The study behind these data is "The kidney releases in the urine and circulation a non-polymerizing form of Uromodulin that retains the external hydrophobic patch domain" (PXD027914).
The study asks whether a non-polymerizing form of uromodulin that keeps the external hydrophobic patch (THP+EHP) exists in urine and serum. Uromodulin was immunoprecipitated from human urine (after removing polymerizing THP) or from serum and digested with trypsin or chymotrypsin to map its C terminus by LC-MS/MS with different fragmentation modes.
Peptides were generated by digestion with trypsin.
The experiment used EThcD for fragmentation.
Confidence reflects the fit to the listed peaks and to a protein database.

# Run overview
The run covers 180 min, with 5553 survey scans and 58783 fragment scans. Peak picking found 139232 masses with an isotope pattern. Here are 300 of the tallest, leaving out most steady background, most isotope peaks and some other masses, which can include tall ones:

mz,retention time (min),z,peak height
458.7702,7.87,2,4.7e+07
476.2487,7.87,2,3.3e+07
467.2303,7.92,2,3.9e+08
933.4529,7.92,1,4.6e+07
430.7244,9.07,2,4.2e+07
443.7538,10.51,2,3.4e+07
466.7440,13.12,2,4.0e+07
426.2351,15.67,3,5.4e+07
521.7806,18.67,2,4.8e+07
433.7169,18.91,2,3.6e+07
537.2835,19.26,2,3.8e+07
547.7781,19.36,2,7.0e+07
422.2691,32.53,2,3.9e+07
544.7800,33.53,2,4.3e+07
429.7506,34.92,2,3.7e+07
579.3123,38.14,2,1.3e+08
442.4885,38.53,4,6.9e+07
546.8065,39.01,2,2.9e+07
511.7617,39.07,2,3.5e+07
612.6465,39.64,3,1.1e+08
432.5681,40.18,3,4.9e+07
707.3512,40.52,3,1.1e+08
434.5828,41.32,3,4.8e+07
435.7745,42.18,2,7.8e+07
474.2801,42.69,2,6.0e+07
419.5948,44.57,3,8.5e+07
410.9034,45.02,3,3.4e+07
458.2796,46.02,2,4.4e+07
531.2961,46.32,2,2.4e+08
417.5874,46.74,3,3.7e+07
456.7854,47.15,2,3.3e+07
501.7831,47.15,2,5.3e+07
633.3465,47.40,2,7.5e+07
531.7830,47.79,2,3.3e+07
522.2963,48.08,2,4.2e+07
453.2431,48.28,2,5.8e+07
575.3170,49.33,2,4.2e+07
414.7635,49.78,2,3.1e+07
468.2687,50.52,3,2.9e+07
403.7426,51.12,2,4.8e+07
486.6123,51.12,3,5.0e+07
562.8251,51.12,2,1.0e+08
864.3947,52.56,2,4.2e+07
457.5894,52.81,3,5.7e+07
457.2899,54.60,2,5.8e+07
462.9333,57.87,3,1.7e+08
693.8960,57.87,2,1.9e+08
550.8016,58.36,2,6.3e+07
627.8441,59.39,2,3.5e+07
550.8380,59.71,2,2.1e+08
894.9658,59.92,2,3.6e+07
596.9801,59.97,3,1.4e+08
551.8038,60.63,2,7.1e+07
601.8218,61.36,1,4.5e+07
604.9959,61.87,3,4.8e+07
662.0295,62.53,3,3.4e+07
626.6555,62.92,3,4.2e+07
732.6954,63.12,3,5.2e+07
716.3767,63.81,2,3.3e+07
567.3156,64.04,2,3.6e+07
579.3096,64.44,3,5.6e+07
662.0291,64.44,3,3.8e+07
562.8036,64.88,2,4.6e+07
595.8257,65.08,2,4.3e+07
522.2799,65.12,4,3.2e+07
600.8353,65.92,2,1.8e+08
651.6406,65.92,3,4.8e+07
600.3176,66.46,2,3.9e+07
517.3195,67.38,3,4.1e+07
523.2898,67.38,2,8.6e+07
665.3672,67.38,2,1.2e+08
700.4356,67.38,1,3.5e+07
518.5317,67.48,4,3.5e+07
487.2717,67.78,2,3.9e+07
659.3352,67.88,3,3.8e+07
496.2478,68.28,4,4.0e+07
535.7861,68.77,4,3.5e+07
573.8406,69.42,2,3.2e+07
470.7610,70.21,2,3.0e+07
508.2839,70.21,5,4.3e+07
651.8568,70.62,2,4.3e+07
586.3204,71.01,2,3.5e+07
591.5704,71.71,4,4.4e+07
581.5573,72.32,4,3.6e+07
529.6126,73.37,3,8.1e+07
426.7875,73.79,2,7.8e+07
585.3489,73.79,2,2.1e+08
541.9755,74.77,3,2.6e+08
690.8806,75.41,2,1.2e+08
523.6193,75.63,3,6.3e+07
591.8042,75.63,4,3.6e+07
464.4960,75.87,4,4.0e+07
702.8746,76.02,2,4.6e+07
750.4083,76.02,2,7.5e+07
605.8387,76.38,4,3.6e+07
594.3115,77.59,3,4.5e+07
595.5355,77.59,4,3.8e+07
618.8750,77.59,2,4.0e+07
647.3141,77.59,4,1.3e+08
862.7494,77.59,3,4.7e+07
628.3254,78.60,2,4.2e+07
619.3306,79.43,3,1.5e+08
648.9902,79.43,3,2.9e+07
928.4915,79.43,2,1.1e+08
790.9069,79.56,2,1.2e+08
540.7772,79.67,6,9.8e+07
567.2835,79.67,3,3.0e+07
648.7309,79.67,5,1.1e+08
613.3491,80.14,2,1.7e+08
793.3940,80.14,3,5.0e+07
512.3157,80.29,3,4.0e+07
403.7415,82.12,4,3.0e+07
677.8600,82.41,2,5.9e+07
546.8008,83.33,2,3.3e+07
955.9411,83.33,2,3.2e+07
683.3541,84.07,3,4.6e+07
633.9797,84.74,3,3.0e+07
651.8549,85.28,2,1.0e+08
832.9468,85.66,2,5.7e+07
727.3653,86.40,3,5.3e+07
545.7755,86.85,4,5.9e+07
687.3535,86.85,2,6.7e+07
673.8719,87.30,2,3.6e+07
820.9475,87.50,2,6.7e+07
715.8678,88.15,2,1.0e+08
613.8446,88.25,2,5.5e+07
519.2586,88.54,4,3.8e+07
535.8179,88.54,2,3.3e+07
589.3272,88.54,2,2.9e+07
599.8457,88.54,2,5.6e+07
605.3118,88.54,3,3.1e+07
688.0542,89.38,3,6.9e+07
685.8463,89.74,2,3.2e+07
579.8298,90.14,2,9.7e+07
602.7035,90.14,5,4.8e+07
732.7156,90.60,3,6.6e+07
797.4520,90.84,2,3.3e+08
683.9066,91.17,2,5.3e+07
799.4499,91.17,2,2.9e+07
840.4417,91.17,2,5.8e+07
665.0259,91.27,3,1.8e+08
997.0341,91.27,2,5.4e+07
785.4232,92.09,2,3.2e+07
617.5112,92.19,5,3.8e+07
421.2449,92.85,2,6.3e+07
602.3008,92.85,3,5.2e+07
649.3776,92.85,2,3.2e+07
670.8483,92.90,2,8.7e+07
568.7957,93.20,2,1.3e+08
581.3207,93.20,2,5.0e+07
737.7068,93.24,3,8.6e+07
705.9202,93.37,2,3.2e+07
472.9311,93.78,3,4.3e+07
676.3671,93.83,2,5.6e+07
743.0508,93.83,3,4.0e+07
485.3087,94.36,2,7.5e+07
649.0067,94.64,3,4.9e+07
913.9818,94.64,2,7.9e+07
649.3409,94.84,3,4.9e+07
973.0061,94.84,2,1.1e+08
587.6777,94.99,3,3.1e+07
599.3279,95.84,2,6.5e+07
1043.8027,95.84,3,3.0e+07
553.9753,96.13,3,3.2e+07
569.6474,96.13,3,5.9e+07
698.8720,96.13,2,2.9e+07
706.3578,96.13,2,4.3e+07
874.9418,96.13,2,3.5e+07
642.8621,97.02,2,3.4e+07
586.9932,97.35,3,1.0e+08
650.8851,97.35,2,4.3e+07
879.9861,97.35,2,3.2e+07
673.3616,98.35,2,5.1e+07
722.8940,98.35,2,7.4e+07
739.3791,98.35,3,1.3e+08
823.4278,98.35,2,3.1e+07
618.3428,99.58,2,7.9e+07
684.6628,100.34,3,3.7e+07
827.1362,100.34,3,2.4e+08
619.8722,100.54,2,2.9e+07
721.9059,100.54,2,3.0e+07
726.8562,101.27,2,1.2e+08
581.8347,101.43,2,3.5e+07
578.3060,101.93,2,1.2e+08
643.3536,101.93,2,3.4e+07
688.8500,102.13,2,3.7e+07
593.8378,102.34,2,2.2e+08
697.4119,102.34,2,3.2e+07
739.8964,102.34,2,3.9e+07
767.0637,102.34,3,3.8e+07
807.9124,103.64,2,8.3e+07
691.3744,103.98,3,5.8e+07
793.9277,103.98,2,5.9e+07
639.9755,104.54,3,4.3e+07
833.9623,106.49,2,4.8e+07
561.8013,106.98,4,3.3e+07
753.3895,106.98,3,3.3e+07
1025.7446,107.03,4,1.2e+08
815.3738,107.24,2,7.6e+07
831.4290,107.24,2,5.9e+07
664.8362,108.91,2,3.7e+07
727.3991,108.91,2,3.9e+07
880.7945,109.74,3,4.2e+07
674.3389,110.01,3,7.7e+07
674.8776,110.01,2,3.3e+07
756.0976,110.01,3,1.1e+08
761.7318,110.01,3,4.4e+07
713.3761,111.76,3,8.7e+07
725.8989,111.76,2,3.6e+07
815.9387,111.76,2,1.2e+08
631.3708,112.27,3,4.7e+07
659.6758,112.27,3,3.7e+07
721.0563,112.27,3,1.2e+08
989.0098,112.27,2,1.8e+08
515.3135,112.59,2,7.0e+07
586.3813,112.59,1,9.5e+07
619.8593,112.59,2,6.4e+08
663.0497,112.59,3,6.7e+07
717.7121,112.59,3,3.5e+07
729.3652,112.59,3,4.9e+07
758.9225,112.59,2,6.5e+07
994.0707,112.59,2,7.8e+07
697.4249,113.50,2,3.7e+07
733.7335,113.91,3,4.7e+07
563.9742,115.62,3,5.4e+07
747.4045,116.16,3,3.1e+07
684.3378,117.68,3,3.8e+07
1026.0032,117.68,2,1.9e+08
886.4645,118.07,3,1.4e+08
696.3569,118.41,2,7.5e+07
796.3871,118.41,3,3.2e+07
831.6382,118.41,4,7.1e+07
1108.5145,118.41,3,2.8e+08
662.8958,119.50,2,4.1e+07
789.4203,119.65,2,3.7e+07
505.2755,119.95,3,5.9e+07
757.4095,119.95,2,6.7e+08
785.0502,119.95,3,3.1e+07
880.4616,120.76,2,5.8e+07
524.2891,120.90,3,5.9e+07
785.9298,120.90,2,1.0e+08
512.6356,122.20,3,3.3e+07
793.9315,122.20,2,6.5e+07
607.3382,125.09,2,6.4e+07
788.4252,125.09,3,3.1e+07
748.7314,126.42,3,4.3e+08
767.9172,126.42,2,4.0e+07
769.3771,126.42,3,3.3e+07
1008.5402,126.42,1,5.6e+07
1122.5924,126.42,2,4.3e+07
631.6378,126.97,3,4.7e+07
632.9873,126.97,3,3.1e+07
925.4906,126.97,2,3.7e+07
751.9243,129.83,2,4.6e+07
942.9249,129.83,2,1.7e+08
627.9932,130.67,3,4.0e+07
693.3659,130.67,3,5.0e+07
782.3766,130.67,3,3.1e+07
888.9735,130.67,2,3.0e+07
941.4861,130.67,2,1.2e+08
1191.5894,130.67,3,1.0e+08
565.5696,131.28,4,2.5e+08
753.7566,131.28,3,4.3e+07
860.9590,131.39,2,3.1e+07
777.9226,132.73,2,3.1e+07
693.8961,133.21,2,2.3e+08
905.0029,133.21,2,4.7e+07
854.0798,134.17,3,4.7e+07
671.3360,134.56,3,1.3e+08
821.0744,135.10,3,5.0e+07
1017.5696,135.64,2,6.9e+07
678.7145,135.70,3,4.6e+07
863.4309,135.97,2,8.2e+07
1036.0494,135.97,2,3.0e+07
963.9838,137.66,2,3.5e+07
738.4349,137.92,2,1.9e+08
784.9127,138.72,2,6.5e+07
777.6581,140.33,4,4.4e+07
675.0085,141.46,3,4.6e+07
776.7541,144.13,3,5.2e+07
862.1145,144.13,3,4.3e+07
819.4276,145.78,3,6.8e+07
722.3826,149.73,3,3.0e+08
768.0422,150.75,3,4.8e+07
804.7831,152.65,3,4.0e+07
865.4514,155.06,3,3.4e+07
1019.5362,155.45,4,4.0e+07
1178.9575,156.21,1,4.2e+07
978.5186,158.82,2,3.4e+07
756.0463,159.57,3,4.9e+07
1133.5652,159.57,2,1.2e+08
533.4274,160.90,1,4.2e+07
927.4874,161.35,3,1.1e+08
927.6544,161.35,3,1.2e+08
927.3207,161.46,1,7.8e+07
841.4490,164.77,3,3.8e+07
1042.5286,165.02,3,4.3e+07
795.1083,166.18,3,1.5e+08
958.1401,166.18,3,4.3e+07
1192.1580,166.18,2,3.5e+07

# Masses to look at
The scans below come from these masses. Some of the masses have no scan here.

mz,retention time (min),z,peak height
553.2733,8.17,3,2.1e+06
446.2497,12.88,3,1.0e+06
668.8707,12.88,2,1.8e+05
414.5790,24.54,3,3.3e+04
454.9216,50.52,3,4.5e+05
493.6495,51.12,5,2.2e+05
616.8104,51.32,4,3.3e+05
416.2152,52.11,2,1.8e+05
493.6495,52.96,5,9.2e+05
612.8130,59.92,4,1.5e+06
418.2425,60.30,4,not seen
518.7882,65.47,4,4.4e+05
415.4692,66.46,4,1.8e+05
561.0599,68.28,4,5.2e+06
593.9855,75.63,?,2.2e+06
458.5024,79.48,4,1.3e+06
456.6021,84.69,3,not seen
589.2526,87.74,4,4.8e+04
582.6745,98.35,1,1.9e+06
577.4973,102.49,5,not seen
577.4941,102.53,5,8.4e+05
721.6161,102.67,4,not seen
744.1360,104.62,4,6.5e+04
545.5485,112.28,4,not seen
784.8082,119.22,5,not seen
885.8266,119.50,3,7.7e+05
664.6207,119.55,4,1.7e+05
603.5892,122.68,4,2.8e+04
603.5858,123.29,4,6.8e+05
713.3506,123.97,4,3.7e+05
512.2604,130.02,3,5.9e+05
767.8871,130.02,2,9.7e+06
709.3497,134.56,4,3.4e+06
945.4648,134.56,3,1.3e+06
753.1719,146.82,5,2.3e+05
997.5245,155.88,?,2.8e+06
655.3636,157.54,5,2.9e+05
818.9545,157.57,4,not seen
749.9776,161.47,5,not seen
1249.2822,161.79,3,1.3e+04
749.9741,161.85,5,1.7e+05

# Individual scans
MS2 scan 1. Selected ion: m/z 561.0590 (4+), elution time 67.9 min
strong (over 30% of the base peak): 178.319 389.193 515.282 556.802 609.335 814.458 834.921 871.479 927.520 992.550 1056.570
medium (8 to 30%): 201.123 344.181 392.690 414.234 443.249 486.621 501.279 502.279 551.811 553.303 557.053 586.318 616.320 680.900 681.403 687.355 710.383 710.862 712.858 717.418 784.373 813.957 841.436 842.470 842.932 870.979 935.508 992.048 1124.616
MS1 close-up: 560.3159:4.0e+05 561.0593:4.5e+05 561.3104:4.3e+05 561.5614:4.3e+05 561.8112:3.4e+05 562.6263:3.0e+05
Peak assignments: 927.520 [z18²⁺] | 871.479 [c17²⁺] | 814.458 [c16²⁺] | 389.193 [c3] | 1056.570 [c20²⁺] | 992.550 [c19²⁺ iso1] | 556.802 [precursor-NH3⁴⁺] | 557.053 [precursor-NH3⁴⁺ iso1] | 813.957 [z15²⁺] | 486.621 [y13³⁺] | 992.048 [c19²⁺] | 935.508 [c18²⁺] | 616.320 [c6] | 870.979 [z17²⁺] | 502.279 [c4] | 681.403 [y12²⁺ iso1] | 392.690 [b8²⁺] | 842.470 [z16²⁺] | 717.418 [c14²⁺] | 344.181 [c7²⁺] | 501.279 [z4] | 687.355 [c7] | 680.900 [y12²⁺] | 784.373 [b8]
Best match: YAHLGGANPPIIVIHGNQIEK [99%]

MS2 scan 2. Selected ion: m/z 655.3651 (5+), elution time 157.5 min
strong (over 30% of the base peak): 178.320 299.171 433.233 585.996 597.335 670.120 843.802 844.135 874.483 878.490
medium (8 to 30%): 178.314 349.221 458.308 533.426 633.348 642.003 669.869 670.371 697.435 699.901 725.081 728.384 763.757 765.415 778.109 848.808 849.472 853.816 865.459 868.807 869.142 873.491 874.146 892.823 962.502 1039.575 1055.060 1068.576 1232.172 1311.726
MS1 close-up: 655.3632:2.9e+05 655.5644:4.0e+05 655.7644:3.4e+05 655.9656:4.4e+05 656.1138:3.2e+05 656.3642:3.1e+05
Peak assignments: 844.135 [b25³⁺ iso1] | 597.335 [y5] | 299.171 [y5²⁺] | 843.802 [b25³⁺] | 849.472 [c25³⁺] | 892.823 [b26³⁺] | 853.816 [y24³⁺] | 728.384 [z6] | 873.491 [z16²⁺] | 725.081 [z20³⁺] | 778.109 [c23³⁺]
Best match: GTVVELDALADAIKDKHLIGAAIDVFPVEPR [60%]

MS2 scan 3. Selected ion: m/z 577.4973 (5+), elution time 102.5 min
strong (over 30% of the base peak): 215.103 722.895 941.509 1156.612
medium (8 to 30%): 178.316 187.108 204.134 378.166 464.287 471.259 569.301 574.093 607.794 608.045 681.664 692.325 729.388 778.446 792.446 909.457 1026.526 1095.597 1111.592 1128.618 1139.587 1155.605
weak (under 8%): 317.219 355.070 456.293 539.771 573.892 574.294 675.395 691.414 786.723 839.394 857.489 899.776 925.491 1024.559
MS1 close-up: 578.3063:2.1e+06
Peak assignments: 909.457 [c26³⁺] | 729.388 [y7] | 574.093 [precursor-NH3⁵⁺] | 786.723 [c22³⁺] | 456.293 [y4] | 899.776 [z25³⁺] | 574.294 [precursor-NH3⁵⁺ iso1] | 573.892 [precursor-H2O⁵⁺]
Best match: IGEQLSALHHDHAEGFDALLGESPAIR [60%]
Probably co-isolated: DVYSNIFLGK (2+, m/z 578.31): 204.134 [y2] | 215.103 [b2] | 317.219 [y3] | 378.166 [b3] | 464.287 [y4] | 691.414 [y6] | 692.325 [b6] | 778.446 [y7] | 839.394 [b7] | 941.509 [y8]

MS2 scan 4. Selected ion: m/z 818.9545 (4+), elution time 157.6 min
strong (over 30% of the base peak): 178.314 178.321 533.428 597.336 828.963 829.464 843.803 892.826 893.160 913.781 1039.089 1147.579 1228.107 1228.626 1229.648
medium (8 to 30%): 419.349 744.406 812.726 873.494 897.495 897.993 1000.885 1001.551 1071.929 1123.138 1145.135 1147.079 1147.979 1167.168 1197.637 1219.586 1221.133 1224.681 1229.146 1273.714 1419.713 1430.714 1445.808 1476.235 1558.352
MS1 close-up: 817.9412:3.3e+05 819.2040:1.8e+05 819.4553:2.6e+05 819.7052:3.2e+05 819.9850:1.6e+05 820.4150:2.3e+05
Peak assignments: 893.160 [b26³⁺ iso1] | 892.826 [b26³⁺] | 597.336 [y5] | 829.464 [c16²⁺ iso1] | 828.963 [c16²⁺] | 1039.089 [c20²⁺] | 843.803 [b25³⁺] | 897.993 [c17²⁺ iso1] | 744.406 [y6] | 1273.714 [c25²⁺] | 1558.352 [c30²⁺] | 897.495 [c17²⁺] | 1197.637 [z11] | 873.494 [z16²⁺]
Best match: GTVVELDALADAIKDKHLIGAAIDVFPVEPR [60%]

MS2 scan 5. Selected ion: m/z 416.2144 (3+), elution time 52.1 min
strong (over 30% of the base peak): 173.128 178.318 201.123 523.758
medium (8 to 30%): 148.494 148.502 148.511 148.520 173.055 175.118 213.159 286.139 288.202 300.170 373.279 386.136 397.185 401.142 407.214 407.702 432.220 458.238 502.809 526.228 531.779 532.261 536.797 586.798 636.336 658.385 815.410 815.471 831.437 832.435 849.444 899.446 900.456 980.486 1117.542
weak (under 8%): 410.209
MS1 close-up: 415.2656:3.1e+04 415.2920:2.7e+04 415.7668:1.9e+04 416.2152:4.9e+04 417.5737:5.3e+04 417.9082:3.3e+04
Peak assignments: 523.758 [y9²⁺] | 201.123 [b2] | 173.128 [a2] | 636.336 [c6] | 458.238 [y8²⁺] | 1117.542 [c10] | 900.456 [z8+H] | 980.486 [c9] | 849.444 [c8] | 899.446 [z8] | 410.209 [precursor-H2O³⁺]
Best match: SLMSVTNVMHK [85%]

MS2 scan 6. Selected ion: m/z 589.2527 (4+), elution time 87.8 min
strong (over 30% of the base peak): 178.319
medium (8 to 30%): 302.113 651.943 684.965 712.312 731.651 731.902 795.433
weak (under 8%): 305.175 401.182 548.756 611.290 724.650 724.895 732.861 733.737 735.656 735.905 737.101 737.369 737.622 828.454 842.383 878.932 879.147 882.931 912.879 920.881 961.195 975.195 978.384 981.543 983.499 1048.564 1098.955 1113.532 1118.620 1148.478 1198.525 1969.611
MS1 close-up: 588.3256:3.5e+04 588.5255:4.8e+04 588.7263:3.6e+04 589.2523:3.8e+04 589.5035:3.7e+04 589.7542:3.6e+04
Peak assignments: 684.965 [y18³⁺] | 651.943 [y17³⁺] | 302.113 [b2] | 978.384 [c16²⁺] | 1098.955 [c19²⁺] | 842.383 [c7] | 401.182 [b3] | 548.756 [z10²⁺]
Best match: DWVGGYFC[+57.0215]PC[+57.0215]HGSHYDLAGR [90%]

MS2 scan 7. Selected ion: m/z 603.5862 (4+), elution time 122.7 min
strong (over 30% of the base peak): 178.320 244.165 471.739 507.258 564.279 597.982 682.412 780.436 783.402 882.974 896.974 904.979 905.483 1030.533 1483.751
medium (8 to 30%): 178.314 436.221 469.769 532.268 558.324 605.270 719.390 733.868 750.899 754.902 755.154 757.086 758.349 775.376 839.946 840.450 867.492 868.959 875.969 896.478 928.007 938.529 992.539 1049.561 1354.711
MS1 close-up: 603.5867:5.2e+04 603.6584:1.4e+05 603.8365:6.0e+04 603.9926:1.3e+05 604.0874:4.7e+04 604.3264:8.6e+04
Peak assignments: 719.390 [y19³⁺] | 992.539 [c18²⁺] | 757.086 [y20³⁺] | 1049.561 [c19²⁺] | 558.324 [c6]
Best match: AALGIDKIDSWDTILKPENLAK [90%]
Probably co-isolated: NQVMDGLLAANPIEVPK (3+, m/z 603.66): 244.165 [y2] | 682.412 [y6] | 758.349 [b7] | 867.492 [y8] | 938.529 [y9]

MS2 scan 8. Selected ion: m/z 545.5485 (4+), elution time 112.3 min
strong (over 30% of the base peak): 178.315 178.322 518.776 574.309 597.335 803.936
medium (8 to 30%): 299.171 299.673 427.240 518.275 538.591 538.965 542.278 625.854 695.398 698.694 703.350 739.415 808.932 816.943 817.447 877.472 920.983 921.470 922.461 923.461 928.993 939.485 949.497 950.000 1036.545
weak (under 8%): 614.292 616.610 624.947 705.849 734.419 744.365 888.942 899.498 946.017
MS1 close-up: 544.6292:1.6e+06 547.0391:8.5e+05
Peak assignments: 803.936 [z15²⁺] | 574.309 [c5] | 920.983 [z17²⁺] | 703.350 [c6] | 950.000 [z18²⁺ iso1] | 928.993 [y17²⁺] | 739.415 [z14²⁺] | 427.240 [c4] | 625.854 [z12²⁺] | 949.497 [z18²⁺] | 877.472 [z16²⁺] | 899.498 [c17²⁺]
Best match: HKGSFENLSVAIVGDILHSR [90%]

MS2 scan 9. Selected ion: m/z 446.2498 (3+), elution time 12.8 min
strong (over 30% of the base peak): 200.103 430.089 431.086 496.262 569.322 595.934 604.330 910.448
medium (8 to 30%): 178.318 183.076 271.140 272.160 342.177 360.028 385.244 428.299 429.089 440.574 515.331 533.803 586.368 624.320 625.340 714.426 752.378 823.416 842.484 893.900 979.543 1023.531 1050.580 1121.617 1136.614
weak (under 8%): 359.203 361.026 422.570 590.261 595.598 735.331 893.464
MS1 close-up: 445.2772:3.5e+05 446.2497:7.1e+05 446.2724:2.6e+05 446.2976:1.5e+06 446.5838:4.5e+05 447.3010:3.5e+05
Peak assignments: 569.322 [y11²⁺] | 910.448 [c9] | 200.103 [b2] | 496.262 [c5] | 604.330 [c12²⁺] | 979.543 [z9] | 842.484 [z8] | 1023.531 [c10] | 385.244 [ASLL internal] | 440.574 [precursor-NH3³⁺] | 272.160 [ASL internal] | 752.378 [c7] | 1121.617 [z11] | 586.368 [z6] | 625.340 [z12²⁺] | 823.416 [c8] | 624.320 [c6] | 1136.614 [c11] | 714.426 [z7] | 1050.580 [z10] | 515.331 [z5] | 533.803 [y10²⁺] | 342.177 [b4] | 428.299 [z4] | 271.140 [b3] | 183.076 [b2-NH3] | 359.203 [c4] | 422.570 [y12³⁺]
Best match: AQAAHQQASLLAK [99%]

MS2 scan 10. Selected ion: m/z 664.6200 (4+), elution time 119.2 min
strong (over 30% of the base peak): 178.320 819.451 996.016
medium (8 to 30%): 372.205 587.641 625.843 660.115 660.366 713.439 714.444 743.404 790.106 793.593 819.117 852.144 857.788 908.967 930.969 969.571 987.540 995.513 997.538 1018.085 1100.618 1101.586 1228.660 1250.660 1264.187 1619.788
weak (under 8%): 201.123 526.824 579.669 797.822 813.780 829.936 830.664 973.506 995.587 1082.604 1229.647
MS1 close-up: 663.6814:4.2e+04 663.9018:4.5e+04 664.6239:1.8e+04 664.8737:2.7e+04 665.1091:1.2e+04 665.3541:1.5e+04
Peak assignments: 660.115 [precursor-H2O⁴⁺] | 660.366 [precursor-NH3⁴⁺] | 819.117 [y23³⁺] | 1101.586 [c21²⁺] | 987.540 [c19²⁺] | 790.106 [y22³⁺] | 1018.085 [z19²⁺] | 201.123 [b2] | 813.780 [z23³⁺] | 1082.604 [z20²⁺]
Best match: SLSTSELTALVNKDEAVVVDIRPAK [90%]

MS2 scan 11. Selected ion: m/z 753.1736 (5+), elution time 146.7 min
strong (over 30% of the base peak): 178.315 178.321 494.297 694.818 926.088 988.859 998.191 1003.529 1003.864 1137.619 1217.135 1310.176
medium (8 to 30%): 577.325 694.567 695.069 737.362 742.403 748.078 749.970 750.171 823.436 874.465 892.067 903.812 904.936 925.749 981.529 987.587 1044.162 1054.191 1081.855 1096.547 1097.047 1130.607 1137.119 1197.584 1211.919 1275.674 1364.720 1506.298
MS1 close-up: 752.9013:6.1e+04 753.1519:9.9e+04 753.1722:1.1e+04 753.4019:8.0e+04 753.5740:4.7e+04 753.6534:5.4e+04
Peak assignments: 494.297 [y8²⁺] | 926.088 [b23³⁺ iso1] | 987.587 [y8] | 1081.855 [c27³⁺] | 1044.162 [c26³⁺] | 892.067 [b22³⁺] | 925.749 [b23³⁺]
Best match: SHFQSLQQHWDANEM[+15.9949]DKISEFVTPQLLEFLK [60%]

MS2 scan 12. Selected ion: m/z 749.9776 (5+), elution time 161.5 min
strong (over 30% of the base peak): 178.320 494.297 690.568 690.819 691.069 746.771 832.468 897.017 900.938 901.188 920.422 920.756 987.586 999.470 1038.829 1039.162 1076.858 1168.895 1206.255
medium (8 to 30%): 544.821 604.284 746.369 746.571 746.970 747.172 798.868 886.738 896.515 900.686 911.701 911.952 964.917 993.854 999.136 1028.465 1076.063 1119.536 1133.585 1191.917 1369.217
Peak assignments: 920.756 [b23³⁺ iso1] | 1039.162 [c26³⁺ iso1] | 494.297 [y8²⁺] | 920.422 [b23³⁺] | 987.586 [y8] | 1206.255 [c30³⁺] | 1038.829 [c26³⁺] | 746.771 [precursor-NH3⁵⁺ iso1] | 897.017 [y15²⁺ iso1] | 832.468 [y14²⁺] | 746.970 [precursor-NH3⁵⁺ iso2] | 746.571 [precursor-NH3⁵⁺] | 886.738 [b22³⁺] | 798.868 [c13²⁺] | 896.515 [y15²⁺] | 544.821 [y9²⁺] | 1119.536 [c28³⁺] | 746.369 [precursor-H2O⁵⁺] | 1076.063 [z18²⁺] | 604.284 [c5] | 747.172 [precursor-NH3⁵⁺ iso3]
Best match: SHFQSLQQHWDANEMDKISEFVTPQLLEFLK [90%]

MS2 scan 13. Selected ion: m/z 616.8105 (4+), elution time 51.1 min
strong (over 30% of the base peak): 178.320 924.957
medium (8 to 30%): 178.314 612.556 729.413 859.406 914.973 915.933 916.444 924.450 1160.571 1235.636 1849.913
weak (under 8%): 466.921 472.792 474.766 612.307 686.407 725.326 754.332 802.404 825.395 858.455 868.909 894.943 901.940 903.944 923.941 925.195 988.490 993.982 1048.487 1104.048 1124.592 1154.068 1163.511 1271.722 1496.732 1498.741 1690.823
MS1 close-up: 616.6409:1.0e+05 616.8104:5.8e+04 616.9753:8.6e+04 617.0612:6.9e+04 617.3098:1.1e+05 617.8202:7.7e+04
Peak assignments: 612.556 [precursor-NH3⁴⁺] | 1160.571 [z21²⁺] | 914.973 [c17²⁺] | 729.413 [c6] | 612.307 [precursor-H2O⁴⁺] | 993.982 [z18²⁺] | 1154.068 [c21²⁺] | 988.490 [c18²⁺] | 825.395 [z15²⁺] | 868.909 [z16²⁺] | 1271.722 [c12]
Best match: QVPHLHSSIALADGDRNM[+15.9949]VMTR [80%]; else QVPHLHSSIALADGDRNMVM[+15.9949]TR [10%]

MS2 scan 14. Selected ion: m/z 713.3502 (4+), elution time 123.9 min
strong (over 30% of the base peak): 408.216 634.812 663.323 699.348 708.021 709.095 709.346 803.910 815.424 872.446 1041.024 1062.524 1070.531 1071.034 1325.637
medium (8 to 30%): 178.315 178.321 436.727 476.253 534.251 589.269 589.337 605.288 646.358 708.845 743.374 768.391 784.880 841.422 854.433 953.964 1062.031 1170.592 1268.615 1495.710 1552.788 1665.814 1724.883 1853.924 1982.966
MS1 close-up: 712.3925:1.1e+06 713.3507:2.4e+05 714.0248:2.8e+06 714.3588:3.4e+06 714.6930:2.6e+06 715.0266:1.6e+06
Peak assignments: 408.216 [y7-H2O²⁺] | 815.424 [y7-H2O] | 709.346 [precursor-NH3⁴⁺ iso1] | 709.095 [precursor-NH3⁴⁺] | 534.251 [y4-H2O] | 708.845 [y11²⁺]
Best match: ELVDYHNFM[+15.9949]LVGYYKEPAIEFEK [60%]
Probably co-isolated: IMDVLGNPIDEAGPIATEER (3+, m/z 714.02): 605.288 [y5] | 743.374 [b7] | 872.446 [y8] | 1268.615 [b12] | 1325.637 [b13]

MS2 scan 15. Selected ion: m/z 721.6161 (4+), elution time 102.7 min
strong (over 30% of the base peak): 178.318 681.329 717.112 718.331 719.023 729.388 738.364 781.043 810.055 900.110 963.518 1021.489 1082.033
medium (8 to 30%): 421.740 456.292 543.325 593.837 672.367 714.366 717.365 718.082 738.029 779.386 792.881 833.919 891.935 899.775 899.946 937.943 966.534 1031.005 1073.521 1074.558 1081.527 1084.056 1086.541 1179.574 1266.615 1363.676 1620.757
Peak assignments: 719.023 [b20³⁺] | 729.388 [y7] | 1021.489 [b19²⁺] | 738.364 [b21³⁺ iso1] | 781.043 [b22³⁺] | 810.055 [b23³⁺] | 900.110 [z25³⁺ iso1] | 717.112 [precursor-H2O⁴⁺] | 681.329 [b19³⁺] | 456.292 [y4] | 543.325 [y5] | 672.367 [y6] | 833.919 [z16²⁺] | 1179.574 [c22²⁺] | 717.365 [precursor-NH3⁴⁺] | 738.029 [b21³⁺] | 1363.676 [c26²⁺] | 421.740 [y8²⁺] | 1086.541 [c20²⁺] | 966.534 [c9] | 937.943 [c17²⁺] | 899.775 [z25³⁺]
Best match: IGEQLSALHHDHAEGFDALLGESPAIR [90%]

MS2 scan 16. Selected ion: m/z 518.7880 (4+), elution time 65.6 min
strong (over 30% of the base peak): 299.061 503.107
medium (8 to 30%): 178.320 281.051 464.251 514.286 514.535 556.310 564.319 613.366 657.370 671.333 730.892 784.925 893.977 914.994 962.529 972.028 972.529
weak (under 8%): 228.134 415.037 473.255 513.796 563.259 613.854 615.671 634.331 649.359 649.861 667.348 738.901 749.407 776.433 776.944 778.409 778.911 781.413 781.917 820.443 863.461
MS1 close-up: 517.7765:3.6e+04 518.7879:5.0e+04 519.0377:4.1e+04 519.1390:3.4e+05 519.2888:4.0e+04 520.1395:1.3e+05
Peak assignments: 564.319 [y10²⁺] | 514.286 [precursor-H2O⁴⁺] | 893.977 [c17²⁺] | 962.529 [c9] | 514.535 [precursor-NH3⁴⁺] | 914.994 [z17²⁺] | 556.310 [z10²⁺] | 972.529 [c18²⁺ iso1] | 784.925 [c15²⁺] | 730.892 [z13²⁺] | 657.370 [y12²⁺] | 613.366 [c6] | 972.028 [c18²⁺] | 820.443 [c16²⁺] | 613.854 [y11²⁺] | 738.901 [y13²⁺] | 776.433 [c7] | 781.917 [z14²⁺ iso1] | 615.671 [y17³⁺] | 781.413 [z14²⁺] | 228.134 [b2] | 863.461 [c8] | 513.796 [y9²⁺] | 749.407 [c14²⁺] | 649.861 [z12²⁺ iso1] | 649.359 [z12²⁺]
Best match: VQLPGTYSVTVTHPAAFRK [99%]

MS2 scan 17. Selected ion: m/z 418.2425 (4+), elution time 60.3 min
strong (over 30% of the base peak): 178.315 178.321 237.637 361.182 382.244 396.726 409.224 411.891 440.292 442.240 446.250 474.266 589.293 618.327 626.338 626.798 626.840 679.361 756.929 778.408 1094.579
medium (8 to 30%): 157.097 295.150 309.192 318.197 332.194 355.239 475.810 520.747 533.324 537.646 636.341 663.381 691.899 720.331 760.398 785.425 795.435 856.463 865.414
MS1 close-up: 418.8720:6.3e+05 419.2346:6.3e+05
Peak assignments: 440.292 [y8²⁺] | 756.929 [c14²⁺] | 442.240 [b4] | 475.810 [y9²⁺] | 533.324 [y10²⁺] | 720.331 [b6] | 865.414 [c8] | 355.239 [y6²⁺] | 636.341 [c12²⁺] | 691.899 [z13²⁺]
Best match: RDVAYDAGLPVPLKR [99%]
Probably co-isolated: ELHALVDLGER (3+, m/z 417.90): 361.182 [y3] | 474.266 [y4] | 589.293 [y5] | 663.381 [b6] | 778.408 [b7]

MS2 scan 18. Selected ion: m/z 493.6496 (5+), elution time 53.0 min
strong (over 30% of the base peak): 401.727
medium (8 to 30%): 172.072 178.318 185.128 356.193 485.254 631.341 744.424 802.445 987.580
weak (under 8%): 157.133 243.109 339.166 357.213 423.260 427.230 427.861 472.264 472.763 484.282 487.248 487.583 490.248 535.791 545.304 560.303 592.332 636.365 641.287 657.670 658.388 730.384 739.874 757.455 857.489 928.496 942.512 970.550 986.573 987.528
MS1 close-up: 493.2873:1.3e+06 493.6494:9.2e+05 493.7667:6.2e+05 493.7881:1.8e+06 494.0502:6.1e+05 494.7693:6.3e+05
Peak assignments: 535.791 [b10²⁺] | 641.287 [y11²⁺] | 636.365 [c12²⁺] | 592.332 [b11²⁺] | 427.861 [y11³⁺]
Best match: QVPHLHSSIALADGDRNM[+15.9949]VMTR [35%]; else QVPHLHSSIALADGDRNMVM[+15.9949]TR [25%]

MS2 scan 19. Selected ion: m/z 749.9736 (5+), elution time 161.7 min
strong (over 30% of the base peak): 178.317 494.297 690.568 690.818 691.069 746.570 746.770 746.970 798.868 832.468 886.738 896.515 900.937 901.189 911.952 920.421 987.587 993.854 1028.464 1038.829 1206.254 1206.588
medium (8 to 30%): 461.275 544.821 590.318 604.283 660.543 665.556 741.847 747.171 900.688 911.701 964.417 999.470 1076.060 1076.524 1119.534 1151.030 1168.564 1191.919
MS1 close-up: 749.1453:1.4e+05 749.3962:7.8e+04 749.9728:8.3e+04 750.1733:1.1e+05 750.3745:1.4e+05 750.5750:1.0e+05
Same precursor as scan 12 and at about the same time. The peaks in common include that scan's c28³⁺, c30³⁺, y8, y8²⁺, y9²⁺, y14²⁺, y15²⁺ and z18²⁺.
Peak assignments: 494.297 [y8²⁺] | 920.421 [b23³⁺] | 1206.588 [c30³⁺ iso1] | 987.587 [y8] | 746.570 [precursor-NH3⁵⁺] | 1038.829 [c26³⁺] | 746.770 [precursor-NH3⁵⁺ iso1] | 746.970 [precursor-NH3⁵⁺ iso2] | 896.515 [y15²⁺] | 832.468 [y14²⁺] | 798.868 [c13²⁺] | 886.738 [b22³⁺] | 1206.254 [c30³⁺] | 1076.524 [c27³⁺] | 1119.534 [c28³⁺] | 1076.060 [z18²⁺] | 544.821 [y9²⁺] | 747.171 [precursor-NH3⁵⁺ iso3] | 1168.564 [c29³⁺] | 604.283 [c5] | 741.847 [c12²⁺]
Best match: SHFQSLQQHWDANEMDKISEFVTPQLLEFLK [90%]

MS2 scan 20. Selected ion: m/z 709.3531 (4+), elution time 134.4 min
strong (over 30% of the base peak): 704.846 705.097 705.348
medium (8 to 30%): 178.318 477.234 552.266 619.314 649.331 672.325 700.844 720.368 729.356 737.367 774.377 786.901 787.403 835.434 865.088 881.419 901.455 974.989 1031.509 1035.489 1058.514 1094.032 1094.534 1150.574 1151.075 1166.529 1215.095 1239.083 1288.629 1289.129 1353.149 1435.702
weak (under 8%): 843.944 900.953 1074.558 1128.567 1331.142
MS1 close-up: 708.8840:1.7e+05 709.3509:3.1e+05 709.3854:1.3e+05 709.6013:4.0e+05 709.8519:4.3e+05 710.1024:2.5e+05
Peak assignments: 705.097 [precursor-NH3⁴⁺] | 705.348 [precursor-NH3⁴⁺ iso1] | 704.846 [precursor-H2O⁴⁺] | 774.377 [c6] | 1031.509 [z17²⁺] | 1289.129 [c21²⁺ iso1] | 737.367 [y12²⁺] | 1151.075 [c19²⁺ iso1] | 1094.534 [c18²⁺ iso1] | 700.844 [z11²⁺] | 1215.095 [c20²⁺] | 1150.574 [c19²⁺] | 1239.083 [z20²⁺] | 1094.032 [c18²⁺] | 672.325 [b11-H2O²⁺] | 1288.629 [c21²⁺] | 1058.514 [c17²⁺] | 720.368 [z6] | 901.455 [z15²⁺ iso1] | 1035.489 [c8] | 835.434 [z14²⁺] | 1435.702 [c12] | 881.419 [c14²⁺] | 1166.529 [c9] | 649.331 [z5] | 787.403 [y13²⁺ iso1] | 552.266 [y4] | 729.356 [z12²⁺] | 786.901 [y13²⁺] | 619.314 [z10²⁺] | 900.953 [z15²⁺] | 1074.558 [z9]
Best match: ELVDYHNFMLVGYYKEPAIEFEK [98%]

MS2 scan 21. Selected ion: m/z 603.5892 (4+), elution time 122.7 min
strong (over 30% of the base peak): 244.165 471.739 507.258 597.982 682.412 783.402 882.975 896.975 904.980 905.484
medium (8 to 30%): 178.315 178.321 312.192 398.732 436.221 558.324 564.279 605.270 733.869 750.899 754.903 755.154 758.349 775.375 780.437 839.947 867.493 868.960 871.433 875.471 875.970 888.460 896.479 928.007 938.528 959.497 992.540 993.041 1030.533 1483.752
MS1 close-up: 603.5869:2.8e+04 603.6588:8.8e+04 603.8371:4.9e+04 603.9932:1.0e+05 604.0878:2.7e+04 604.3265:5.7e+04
Peak assignments: 928.007 [c17²⁺] | 993.041 [c18²⁺ iso1] | 558.324 [c6] | 992.540 [c18²⁺]
Best match: AALGIDKIDSWDTILKPENLAK [60%]
Probably co-isolated: NQVMDGLLAANPIEVPK (3+, m/z 603.66): 244.165 [y2] | 682.412 [y6] | 758.349 [b7] | 867.493 [y8] | 871.433 [b8] | 938.528 [y9]

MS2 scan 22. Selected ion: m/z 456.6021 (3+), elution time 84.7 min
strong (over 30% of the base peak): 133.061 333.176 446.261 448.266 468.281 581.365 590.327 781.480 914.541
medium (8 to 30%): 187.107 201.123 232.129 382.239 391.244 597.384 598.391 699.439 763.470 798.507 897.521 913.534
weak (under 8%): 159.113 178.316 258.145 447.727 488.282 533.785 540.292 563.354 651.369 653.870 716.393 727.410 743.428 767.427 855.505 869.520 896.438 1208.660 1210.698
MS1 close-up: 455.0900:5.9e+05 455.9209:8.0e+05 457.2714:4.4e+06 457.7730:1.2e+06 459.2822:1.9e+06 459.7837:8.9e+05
Peak assignments: 1210.698 [c11] | 488.282 [y4] | 767.427 [b7]
Best match: AKLPEEVIEALR [90%]
Probably co-isolated: LGSPILTVN (2+, m/z 457.27): 133.061 [y1] | 232.129 [y2] | 258.145 [b3] | 333.176 [y3] | 446.261 [y4] | 468.281 [b5] | 581.365 [b6] | 743.428 [y7] | 781.480 [b8]

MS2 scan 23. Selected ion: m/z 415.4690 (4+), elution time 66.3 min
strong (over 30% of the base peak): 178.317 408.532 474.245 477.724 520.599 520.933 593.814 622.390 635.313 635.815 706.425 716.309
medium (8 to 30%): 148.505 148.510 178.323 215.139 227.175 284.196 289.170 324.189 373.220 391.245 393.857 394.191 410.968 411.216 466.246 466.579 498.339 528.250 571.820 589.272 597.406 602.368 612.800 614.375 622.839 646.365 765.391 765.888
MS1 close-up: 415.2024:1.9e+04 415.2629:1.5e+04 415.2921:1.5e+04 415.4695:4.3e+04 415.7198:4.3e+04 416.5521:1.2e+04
Peak assignments: 477.724 [c8²⁺] | 706.425 [z6] | 474.245 [c4] | 520.933 [y13³⁺ iso1] | 635.815 [c11²⁺ iso1] | 520.599 [y13³⁺] | 635.313 [c11²⁺] | 593.814 [z10²⁺] | 411.216 [precursor-NH3⁴⁺] | 765.888 [c13²⁺ iso1] | 391.245 [z3] | 765.391 [c13²⁺] | 528.250 [c9²⁺] | 410.968 [precursor-H2O⁴⁺] | 466.579 [y12³⁺ iso1] | 589.272 [c5] | 466.246 [y12³⁺]
Best match: VYGHDDLHTLTFIK [99%]

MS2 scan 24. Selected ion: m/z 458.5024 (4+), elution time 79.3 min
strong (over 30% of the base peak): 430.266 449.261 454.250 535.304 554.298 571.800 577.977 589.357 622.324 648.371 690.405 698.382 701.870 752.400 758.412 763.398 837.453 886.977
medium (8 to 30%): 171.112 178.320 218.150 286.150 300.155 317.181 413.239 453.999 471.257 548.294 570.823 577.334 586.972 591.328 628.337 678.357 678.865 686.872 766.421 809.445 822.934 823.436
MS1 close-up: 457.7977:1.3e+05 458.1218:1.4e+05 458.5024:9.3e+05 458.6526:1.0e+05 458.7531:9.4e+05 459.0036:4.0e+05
Peak assignments: 701.870 [z12²⁺] | 837.453 [c15²⁺] | 758.412 [z13²⁺] | 571.800 [c10²⁺] | 622.324 [c11²⁺] | 763.398 [c7] | 554.298 [y14³⁺] | 648.371 [c6] | 535.304 [z9²⁺] | 577.977 [y15³⁺] | 430.266 [c4] | 690.405 [z6] | 454.250 [precursor-NH3⁴⁺] | 589.357 [z5] | 752.400 [c13²⁺] | 628.337 [z11²⁺] | 453.999 [precursor-H2O⁴⁺] | 171.112 [b2] | 413.239 [b4] | 577.334 [c5] | 823.436 [z14²⁺ iso1] | 678.865 [c12²⁺] | 317.181 [c3] | 822.934 [z14²⁺] | 766.421 [y13²⁺] | 300.155 [b3] | 471.257 [z8²⁺]
Best match: VAELFADKNHTLFLGR [99%]

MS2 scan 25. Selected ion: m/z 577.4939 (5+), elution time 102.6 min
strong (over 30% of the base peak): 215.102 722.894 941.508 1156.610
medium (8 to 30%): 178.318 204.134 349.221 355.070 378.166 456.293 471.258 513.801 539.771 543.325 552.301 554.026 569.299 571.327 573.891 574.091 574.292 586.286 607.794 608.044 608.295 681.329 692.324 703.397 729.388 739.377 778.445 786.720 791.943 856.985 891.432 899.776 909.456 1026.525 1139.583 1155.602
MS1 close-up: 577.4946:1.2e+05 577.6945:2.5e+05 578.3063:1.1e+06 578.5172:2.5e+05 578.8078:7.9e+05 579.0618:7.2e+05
The same neutral mass as scan 15, in a different charge state and at about the same time. The peaks in common include scan 15's b19³⁺, y4, y5, y7 and z25³⁺.
Peak assignments: 786.720 [c22³⁺] | 729.388 [y7] | 909.456 [c26³⁺] | 574.091 [precursor-NH3⁵⁺] | 681.329 [b19³⁺] | 456.293 [y4] | 574.292 [precursor-NH3⁵⁺ iso1] | 899.776 [z25³⁺] | 552.301 [c10²⁺] | 513.801 [y10²⁺] | 891.432 [z17²⁺] | 573.891 [precursor-H2O⁵⁺] | 543.325 [y5]
Best match: IGEQLSALHHDHAEGFDALLGESPAIR [90%]
Probably co-isolated: DVYSNIFLGK (2+, m/z 578.31): 204.134 [y2] | 215.102 [b2] | 378.166 [b3] | 692.324 [b6] | 778.445 [y7] | 941.508 [y8]

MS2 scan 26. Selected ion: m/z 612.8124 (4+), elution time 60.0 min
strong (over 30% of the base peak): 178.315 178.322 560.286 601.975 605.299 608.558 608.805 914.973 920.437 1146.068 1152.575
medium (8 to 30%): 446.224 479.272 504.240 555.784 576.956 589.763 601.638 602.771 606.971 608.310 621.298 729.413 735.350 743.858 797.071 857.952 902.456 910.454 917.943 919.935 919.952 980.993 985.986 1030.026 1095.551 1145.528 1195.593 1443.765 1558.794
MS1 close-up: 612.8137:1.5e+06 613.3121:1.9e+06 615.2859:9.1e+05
Peak assignments: 914.973 [c17²⁺] | 608.558 [precursor-NH3⁴⁺] | 1146.068 [c21²⁺] | 1152.575 [z21²⁺] | 608.805 [precursor-NH3⁴⁺ iso1] | 857.952 [c16²⁺] | 608.310 [precursor-H2O⁴⁺] | 446.224 [z7²⁺] | 985.986 [z18²⁺] | 1558.794 [c15] | 589.763 [z10²⁺] | 479.272 [c4] | 1443.765 [c14] | 1095.551 [c20²⁺] | 621.298 [z5] | 1030.026 [c19²⁺] | 729.413 [c6]
Best match: QVPHLHSSIALADGDRNMVMTR [99%]

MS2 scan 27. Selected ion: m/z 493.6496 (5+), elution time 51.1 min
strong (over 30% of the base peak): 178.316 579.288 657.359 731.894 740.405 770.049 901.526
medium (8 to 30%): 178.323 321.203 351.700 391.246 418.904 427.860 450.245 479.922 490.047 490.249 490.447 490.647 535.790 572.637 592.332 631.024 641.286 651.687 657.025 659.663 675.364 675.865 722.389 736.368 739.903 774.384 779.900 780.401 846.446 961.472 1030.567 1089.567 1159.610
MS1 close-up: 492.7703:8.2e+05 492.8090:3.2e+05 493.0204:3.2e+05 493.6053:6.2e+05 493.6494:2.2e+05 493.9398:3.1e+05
Peak assignments: 535.790 [b10²⁺] | 641.286 [y11²⁺] | 490.249 [precursor-H2O⁵⁺ iso1] | 490.047 [precursor-H2O⁵⁺] | 592.332 [b11²⁺] | 490.647 [precursor-H2O⁵⁺ iso3] | 490.447 [precursor-H2O⁵⁺ iso2] | 418.904 [b12³⁺] | 722.389 [c14²⁺] | 780.401 [c15²⁺ iso1] | 427.860 [y11³⁺] | 779.900 [c15²⁺]
Best match: QVPHLHSSIALADGDRNM[+15.9949]VMTR [50%]; else QVPHLHSSIALADGDRNMVM[+15.9949]TR [40%]

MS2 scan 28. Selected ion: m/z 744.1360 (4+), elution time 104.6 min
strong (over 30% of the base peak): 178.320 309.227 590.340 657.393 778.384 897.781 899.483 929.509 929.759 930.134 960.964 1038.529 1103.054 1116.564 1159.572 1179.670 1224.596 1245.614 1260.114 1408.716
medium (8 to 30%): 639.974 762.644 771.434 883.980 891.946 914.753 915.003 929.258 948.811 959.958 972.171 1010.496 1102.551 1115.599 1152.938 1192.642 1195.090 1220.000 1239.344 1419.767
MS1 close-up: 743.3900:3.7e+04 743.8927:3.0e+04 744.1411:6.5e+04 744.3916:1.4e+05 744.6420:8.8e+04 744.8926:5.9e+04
Peak assignments: 1103.054 [c22²⁺] | 1038.529 [c21²⁺] | 778.384 [z14²⁺] | 1224.596 [y11] | 1245.614 [z24²⁺] | 1260.114 [c25²⁺] | 1159.572 [z22²⁺] | 657.393 [c7] | 771.434 [c8] | 883.980 [c18²⁺] | 948.811 [z28³⁺] | 1419.767 [c15] | 1192.642 [c13] | 891.946 [z16²⁺] | 1195.090 [z23²⁺] | 1102.551 [z21²⁺]
Best match: LGLPSTANAGGVHNLFVTHGDEDQAALLR [90%]

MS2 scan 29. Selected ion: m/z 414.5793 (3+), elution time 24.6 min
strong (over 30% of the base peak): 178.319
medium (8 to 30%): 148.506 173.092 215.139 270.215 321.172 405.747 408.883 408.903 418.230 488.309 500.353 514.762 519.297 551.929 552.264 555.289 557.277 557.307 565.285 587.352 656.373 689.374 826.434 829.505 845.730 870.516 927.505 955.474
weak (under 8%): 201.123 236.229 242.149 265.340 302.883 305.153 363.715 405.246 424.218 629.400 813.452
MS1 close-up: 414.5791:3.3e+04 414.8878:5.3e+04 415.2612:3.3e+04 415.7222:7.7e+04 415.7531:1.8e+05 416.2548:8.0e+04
Peak assignments: 488.309 [y4] | 408.903 [precursor-NH3³⁺] | 870.516 [c8] | 927.505 [z8] | 321.172 [b6²⁺] | 813.452 [z7]
Best match: KLGNNNIVLEK [70%]

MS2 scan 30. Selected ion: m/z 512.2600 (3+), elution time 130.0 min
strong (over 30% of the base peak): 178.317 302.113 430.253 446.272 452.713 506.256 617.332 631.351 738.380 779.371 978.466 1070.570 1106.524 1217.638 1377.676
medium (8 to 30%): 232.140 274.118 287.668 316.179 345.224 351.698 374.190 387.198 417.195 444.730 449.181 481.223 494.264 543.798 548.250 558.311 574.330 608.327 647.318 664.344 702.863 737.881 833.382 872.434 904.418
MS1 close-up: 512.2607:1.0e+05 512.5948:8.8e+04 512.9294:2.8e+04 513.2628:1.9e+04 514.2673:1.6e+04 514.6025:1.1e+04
Peak assignments: 506.256 [precursor-H2O³⁺] | 1106.524 [c10] | 1377.676 [c13] | 617.332 [y12²⁺] | 302.113 [b2] | 631.351 [y6] | 978.466 [c9] | 446.272 [y4] | 430.253 [z4] | 1217.638 [z12] | 1070.570 [z11] | 779.371 [c6] | 316.179 [y6²⁺] | 558.311 [z5] | 833.382 [b7] | 449.181 [b3] | 232.140 [y2] | 904.418 [b8] | 548.250 [b4] | 608.327 [y12-H2O²⁺] | 345.224 [y3] | 543.798 [y11²⁺] | 647.318 [b5] | 274.118 [a2] | 574.330 [y5] | 494.264 [y10²⁺] | 872.434 [z9] | 351.698 [y7²⁺] | 287.668 [y5²⁺] | 444.730 [y9²⁺] | 664.344 [c5]
Best match: DWFVVDAAGQTLGR [99%]

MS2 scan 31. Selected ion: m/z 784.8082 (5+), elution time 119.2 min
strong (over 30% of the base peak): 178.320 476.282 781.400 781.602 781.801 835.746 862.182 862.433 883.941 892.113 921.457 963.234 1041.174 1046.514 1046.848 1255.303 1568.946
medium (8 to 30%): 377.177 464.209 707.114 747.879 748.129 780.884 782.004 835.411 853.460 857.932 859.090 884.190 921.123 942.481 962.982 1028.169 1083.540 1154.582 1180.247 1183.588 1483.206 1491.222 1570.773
Peak assignments: 781.801 [precursor-NH3⁵⁺ iso2] | 781.602 [precursor-NH3⁵⁺ iso1] | 781.400 [precursor-NH3⁵⁺] | 1255.303 [y34³⁺] | 476.282 [y4] | 1154.582 [c31³⁺] | 782.004 [precursor-NH3⁵⁺ iso3] | 1183.588 [c32³⁺] | 853.460 [c15²⁺]
Best match: RLPQIQSQVEHFGPAHENVIAAC[+57.0215]GALYQDTLSTLR [60%]

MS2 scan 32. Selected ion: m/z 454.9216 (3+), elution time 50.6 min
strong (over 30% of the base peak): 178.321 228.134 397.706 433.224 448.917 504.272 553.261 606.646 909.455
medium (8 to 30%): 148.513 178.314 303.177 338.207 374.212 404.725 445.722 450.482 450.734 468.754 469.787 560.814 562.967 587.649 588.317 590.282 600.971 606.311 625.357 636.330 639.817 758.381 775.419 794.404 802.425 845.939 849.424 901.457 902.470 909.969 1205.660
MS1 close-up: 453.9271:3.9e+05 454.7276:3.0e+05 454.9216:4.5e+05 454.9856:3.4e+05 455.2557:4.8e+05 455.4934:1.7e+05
Peak assignments: 504.272 [y10²⁺] | 448.917 [precursor-H2O³⁺] | 468.754 [y9²⁺] | 606.311 [y6-H2O] | 560.814 [y11²⁺] | 404.725 [y8²⁺] | 1205.660 [c12] | 338.207 [b3-H2O] | 374.212 [y11³⁺]
Best match: ELLAQAIHGASPR [90%]

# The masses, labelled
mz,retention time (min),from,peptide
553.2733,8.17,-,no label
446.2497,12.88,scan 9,AQAAHQQASLLAK
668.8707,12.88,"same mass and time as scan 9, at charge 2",AQAAHQQASLLAK
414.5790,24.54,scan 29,KLGNNNIVLEK (uncertain)
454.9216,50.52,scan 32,ELLAQAIHGASPR
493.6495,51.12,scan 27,QVPHLHSSIALADGDRNM[+15.9949]VMTR (site uncertain)
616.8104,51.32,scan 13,QVPHLHSSIALADGDRNM[+15.9949]VMTR (site uncertain)
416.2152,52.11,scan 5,SLMSVTNVMHK
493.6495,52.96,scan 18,QVPHLHSSIALADGDRNM[+15.9949]VMTR (only a guess)
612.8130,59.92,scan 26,QVPHLHSSIALADGDRNMVMTR
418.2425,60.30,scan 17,RDVAYDAGLPVPLKR
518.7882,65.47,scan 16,VQLPGTYSVTVTHPAAFRK
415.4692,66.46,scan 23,VYGHDDLHTLTFIK
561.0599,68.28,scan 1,YAHLGGANPPIIVIHGNQIEK
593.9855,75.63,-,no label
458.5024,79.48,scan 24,VAELFADKNHTLFLGR
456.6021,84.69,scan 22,AKLPEEVIEALR
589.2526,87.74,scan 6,DWVGGYFC[+57.0215]PC[+57.0215]HGSHYDLAGR
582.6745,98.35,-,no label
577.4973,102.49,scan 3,IGEQLSALHHDHAEGFDALLGESPAIR (uncertain)
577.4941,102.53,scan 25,IGEQLSALHHDHAEGFDALLGESPAIR
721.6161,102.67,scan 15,IGEQLSALHHDHAEGFDALLGESPAIR
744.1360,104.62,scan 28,LGLPSTANAGGVHNLFVTHGDEDQAALLR
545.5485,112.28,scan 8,HKGSFENLSVAIVGDILHSR
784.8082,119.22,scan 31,RLPQIQSQVEHFGPAHENVIAAC[+57.0215]GALYQDTLSTLR (uncertain)
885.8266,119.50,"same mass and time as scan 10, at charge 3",SLSTSELTALVNKDEAVVVDIRPAK
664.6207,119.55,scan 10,SLSTSELTALVNKDEAVVVDIRPAK
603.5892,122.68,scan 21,AALGIDKIDSWDTILKPENLAK (uncertain)
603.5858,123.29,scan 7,AALGIDKIDSWDTILKPENLAK
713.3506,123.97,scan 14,ELVDYHNFM[+15.9949]LVGYYKEPAIEFEK (uncertain)
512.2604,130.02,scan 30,DWFVVDAAGQTLGR
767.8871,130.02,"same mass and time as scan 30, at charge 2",DWFVVDAAGQTLGR
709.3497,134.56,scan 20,ELVDYHNFMLVGYYKEPAIEFEK
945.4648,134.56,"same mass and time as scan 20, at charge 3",ELVDYHNFMLVGYYKEPAIEFEK
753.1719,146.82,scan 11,SHFQSLQQHWDANEM[+15.9949]DKISEFVTPQLLEFLK (uncertain)
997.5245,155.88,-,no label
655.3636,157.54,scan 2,GTVVELDALADAIKDKHLIGAAIDVFPVEPR (uncertain)
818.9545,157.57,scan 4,GTVVELDALADAIKDKHLIGAAIDVFPVEPR (uncertain)
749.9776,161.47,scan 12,SHFQSLQQHWDANEMDKISEFVTPQLLEFLK
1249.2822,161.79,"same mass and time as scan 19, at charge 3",SHFQSLQQHWDANEMDKISEFVTPQLLEFLK
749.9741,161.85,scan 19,SHFQSLQQHWDANEMDKISEFVTPQLLEFLK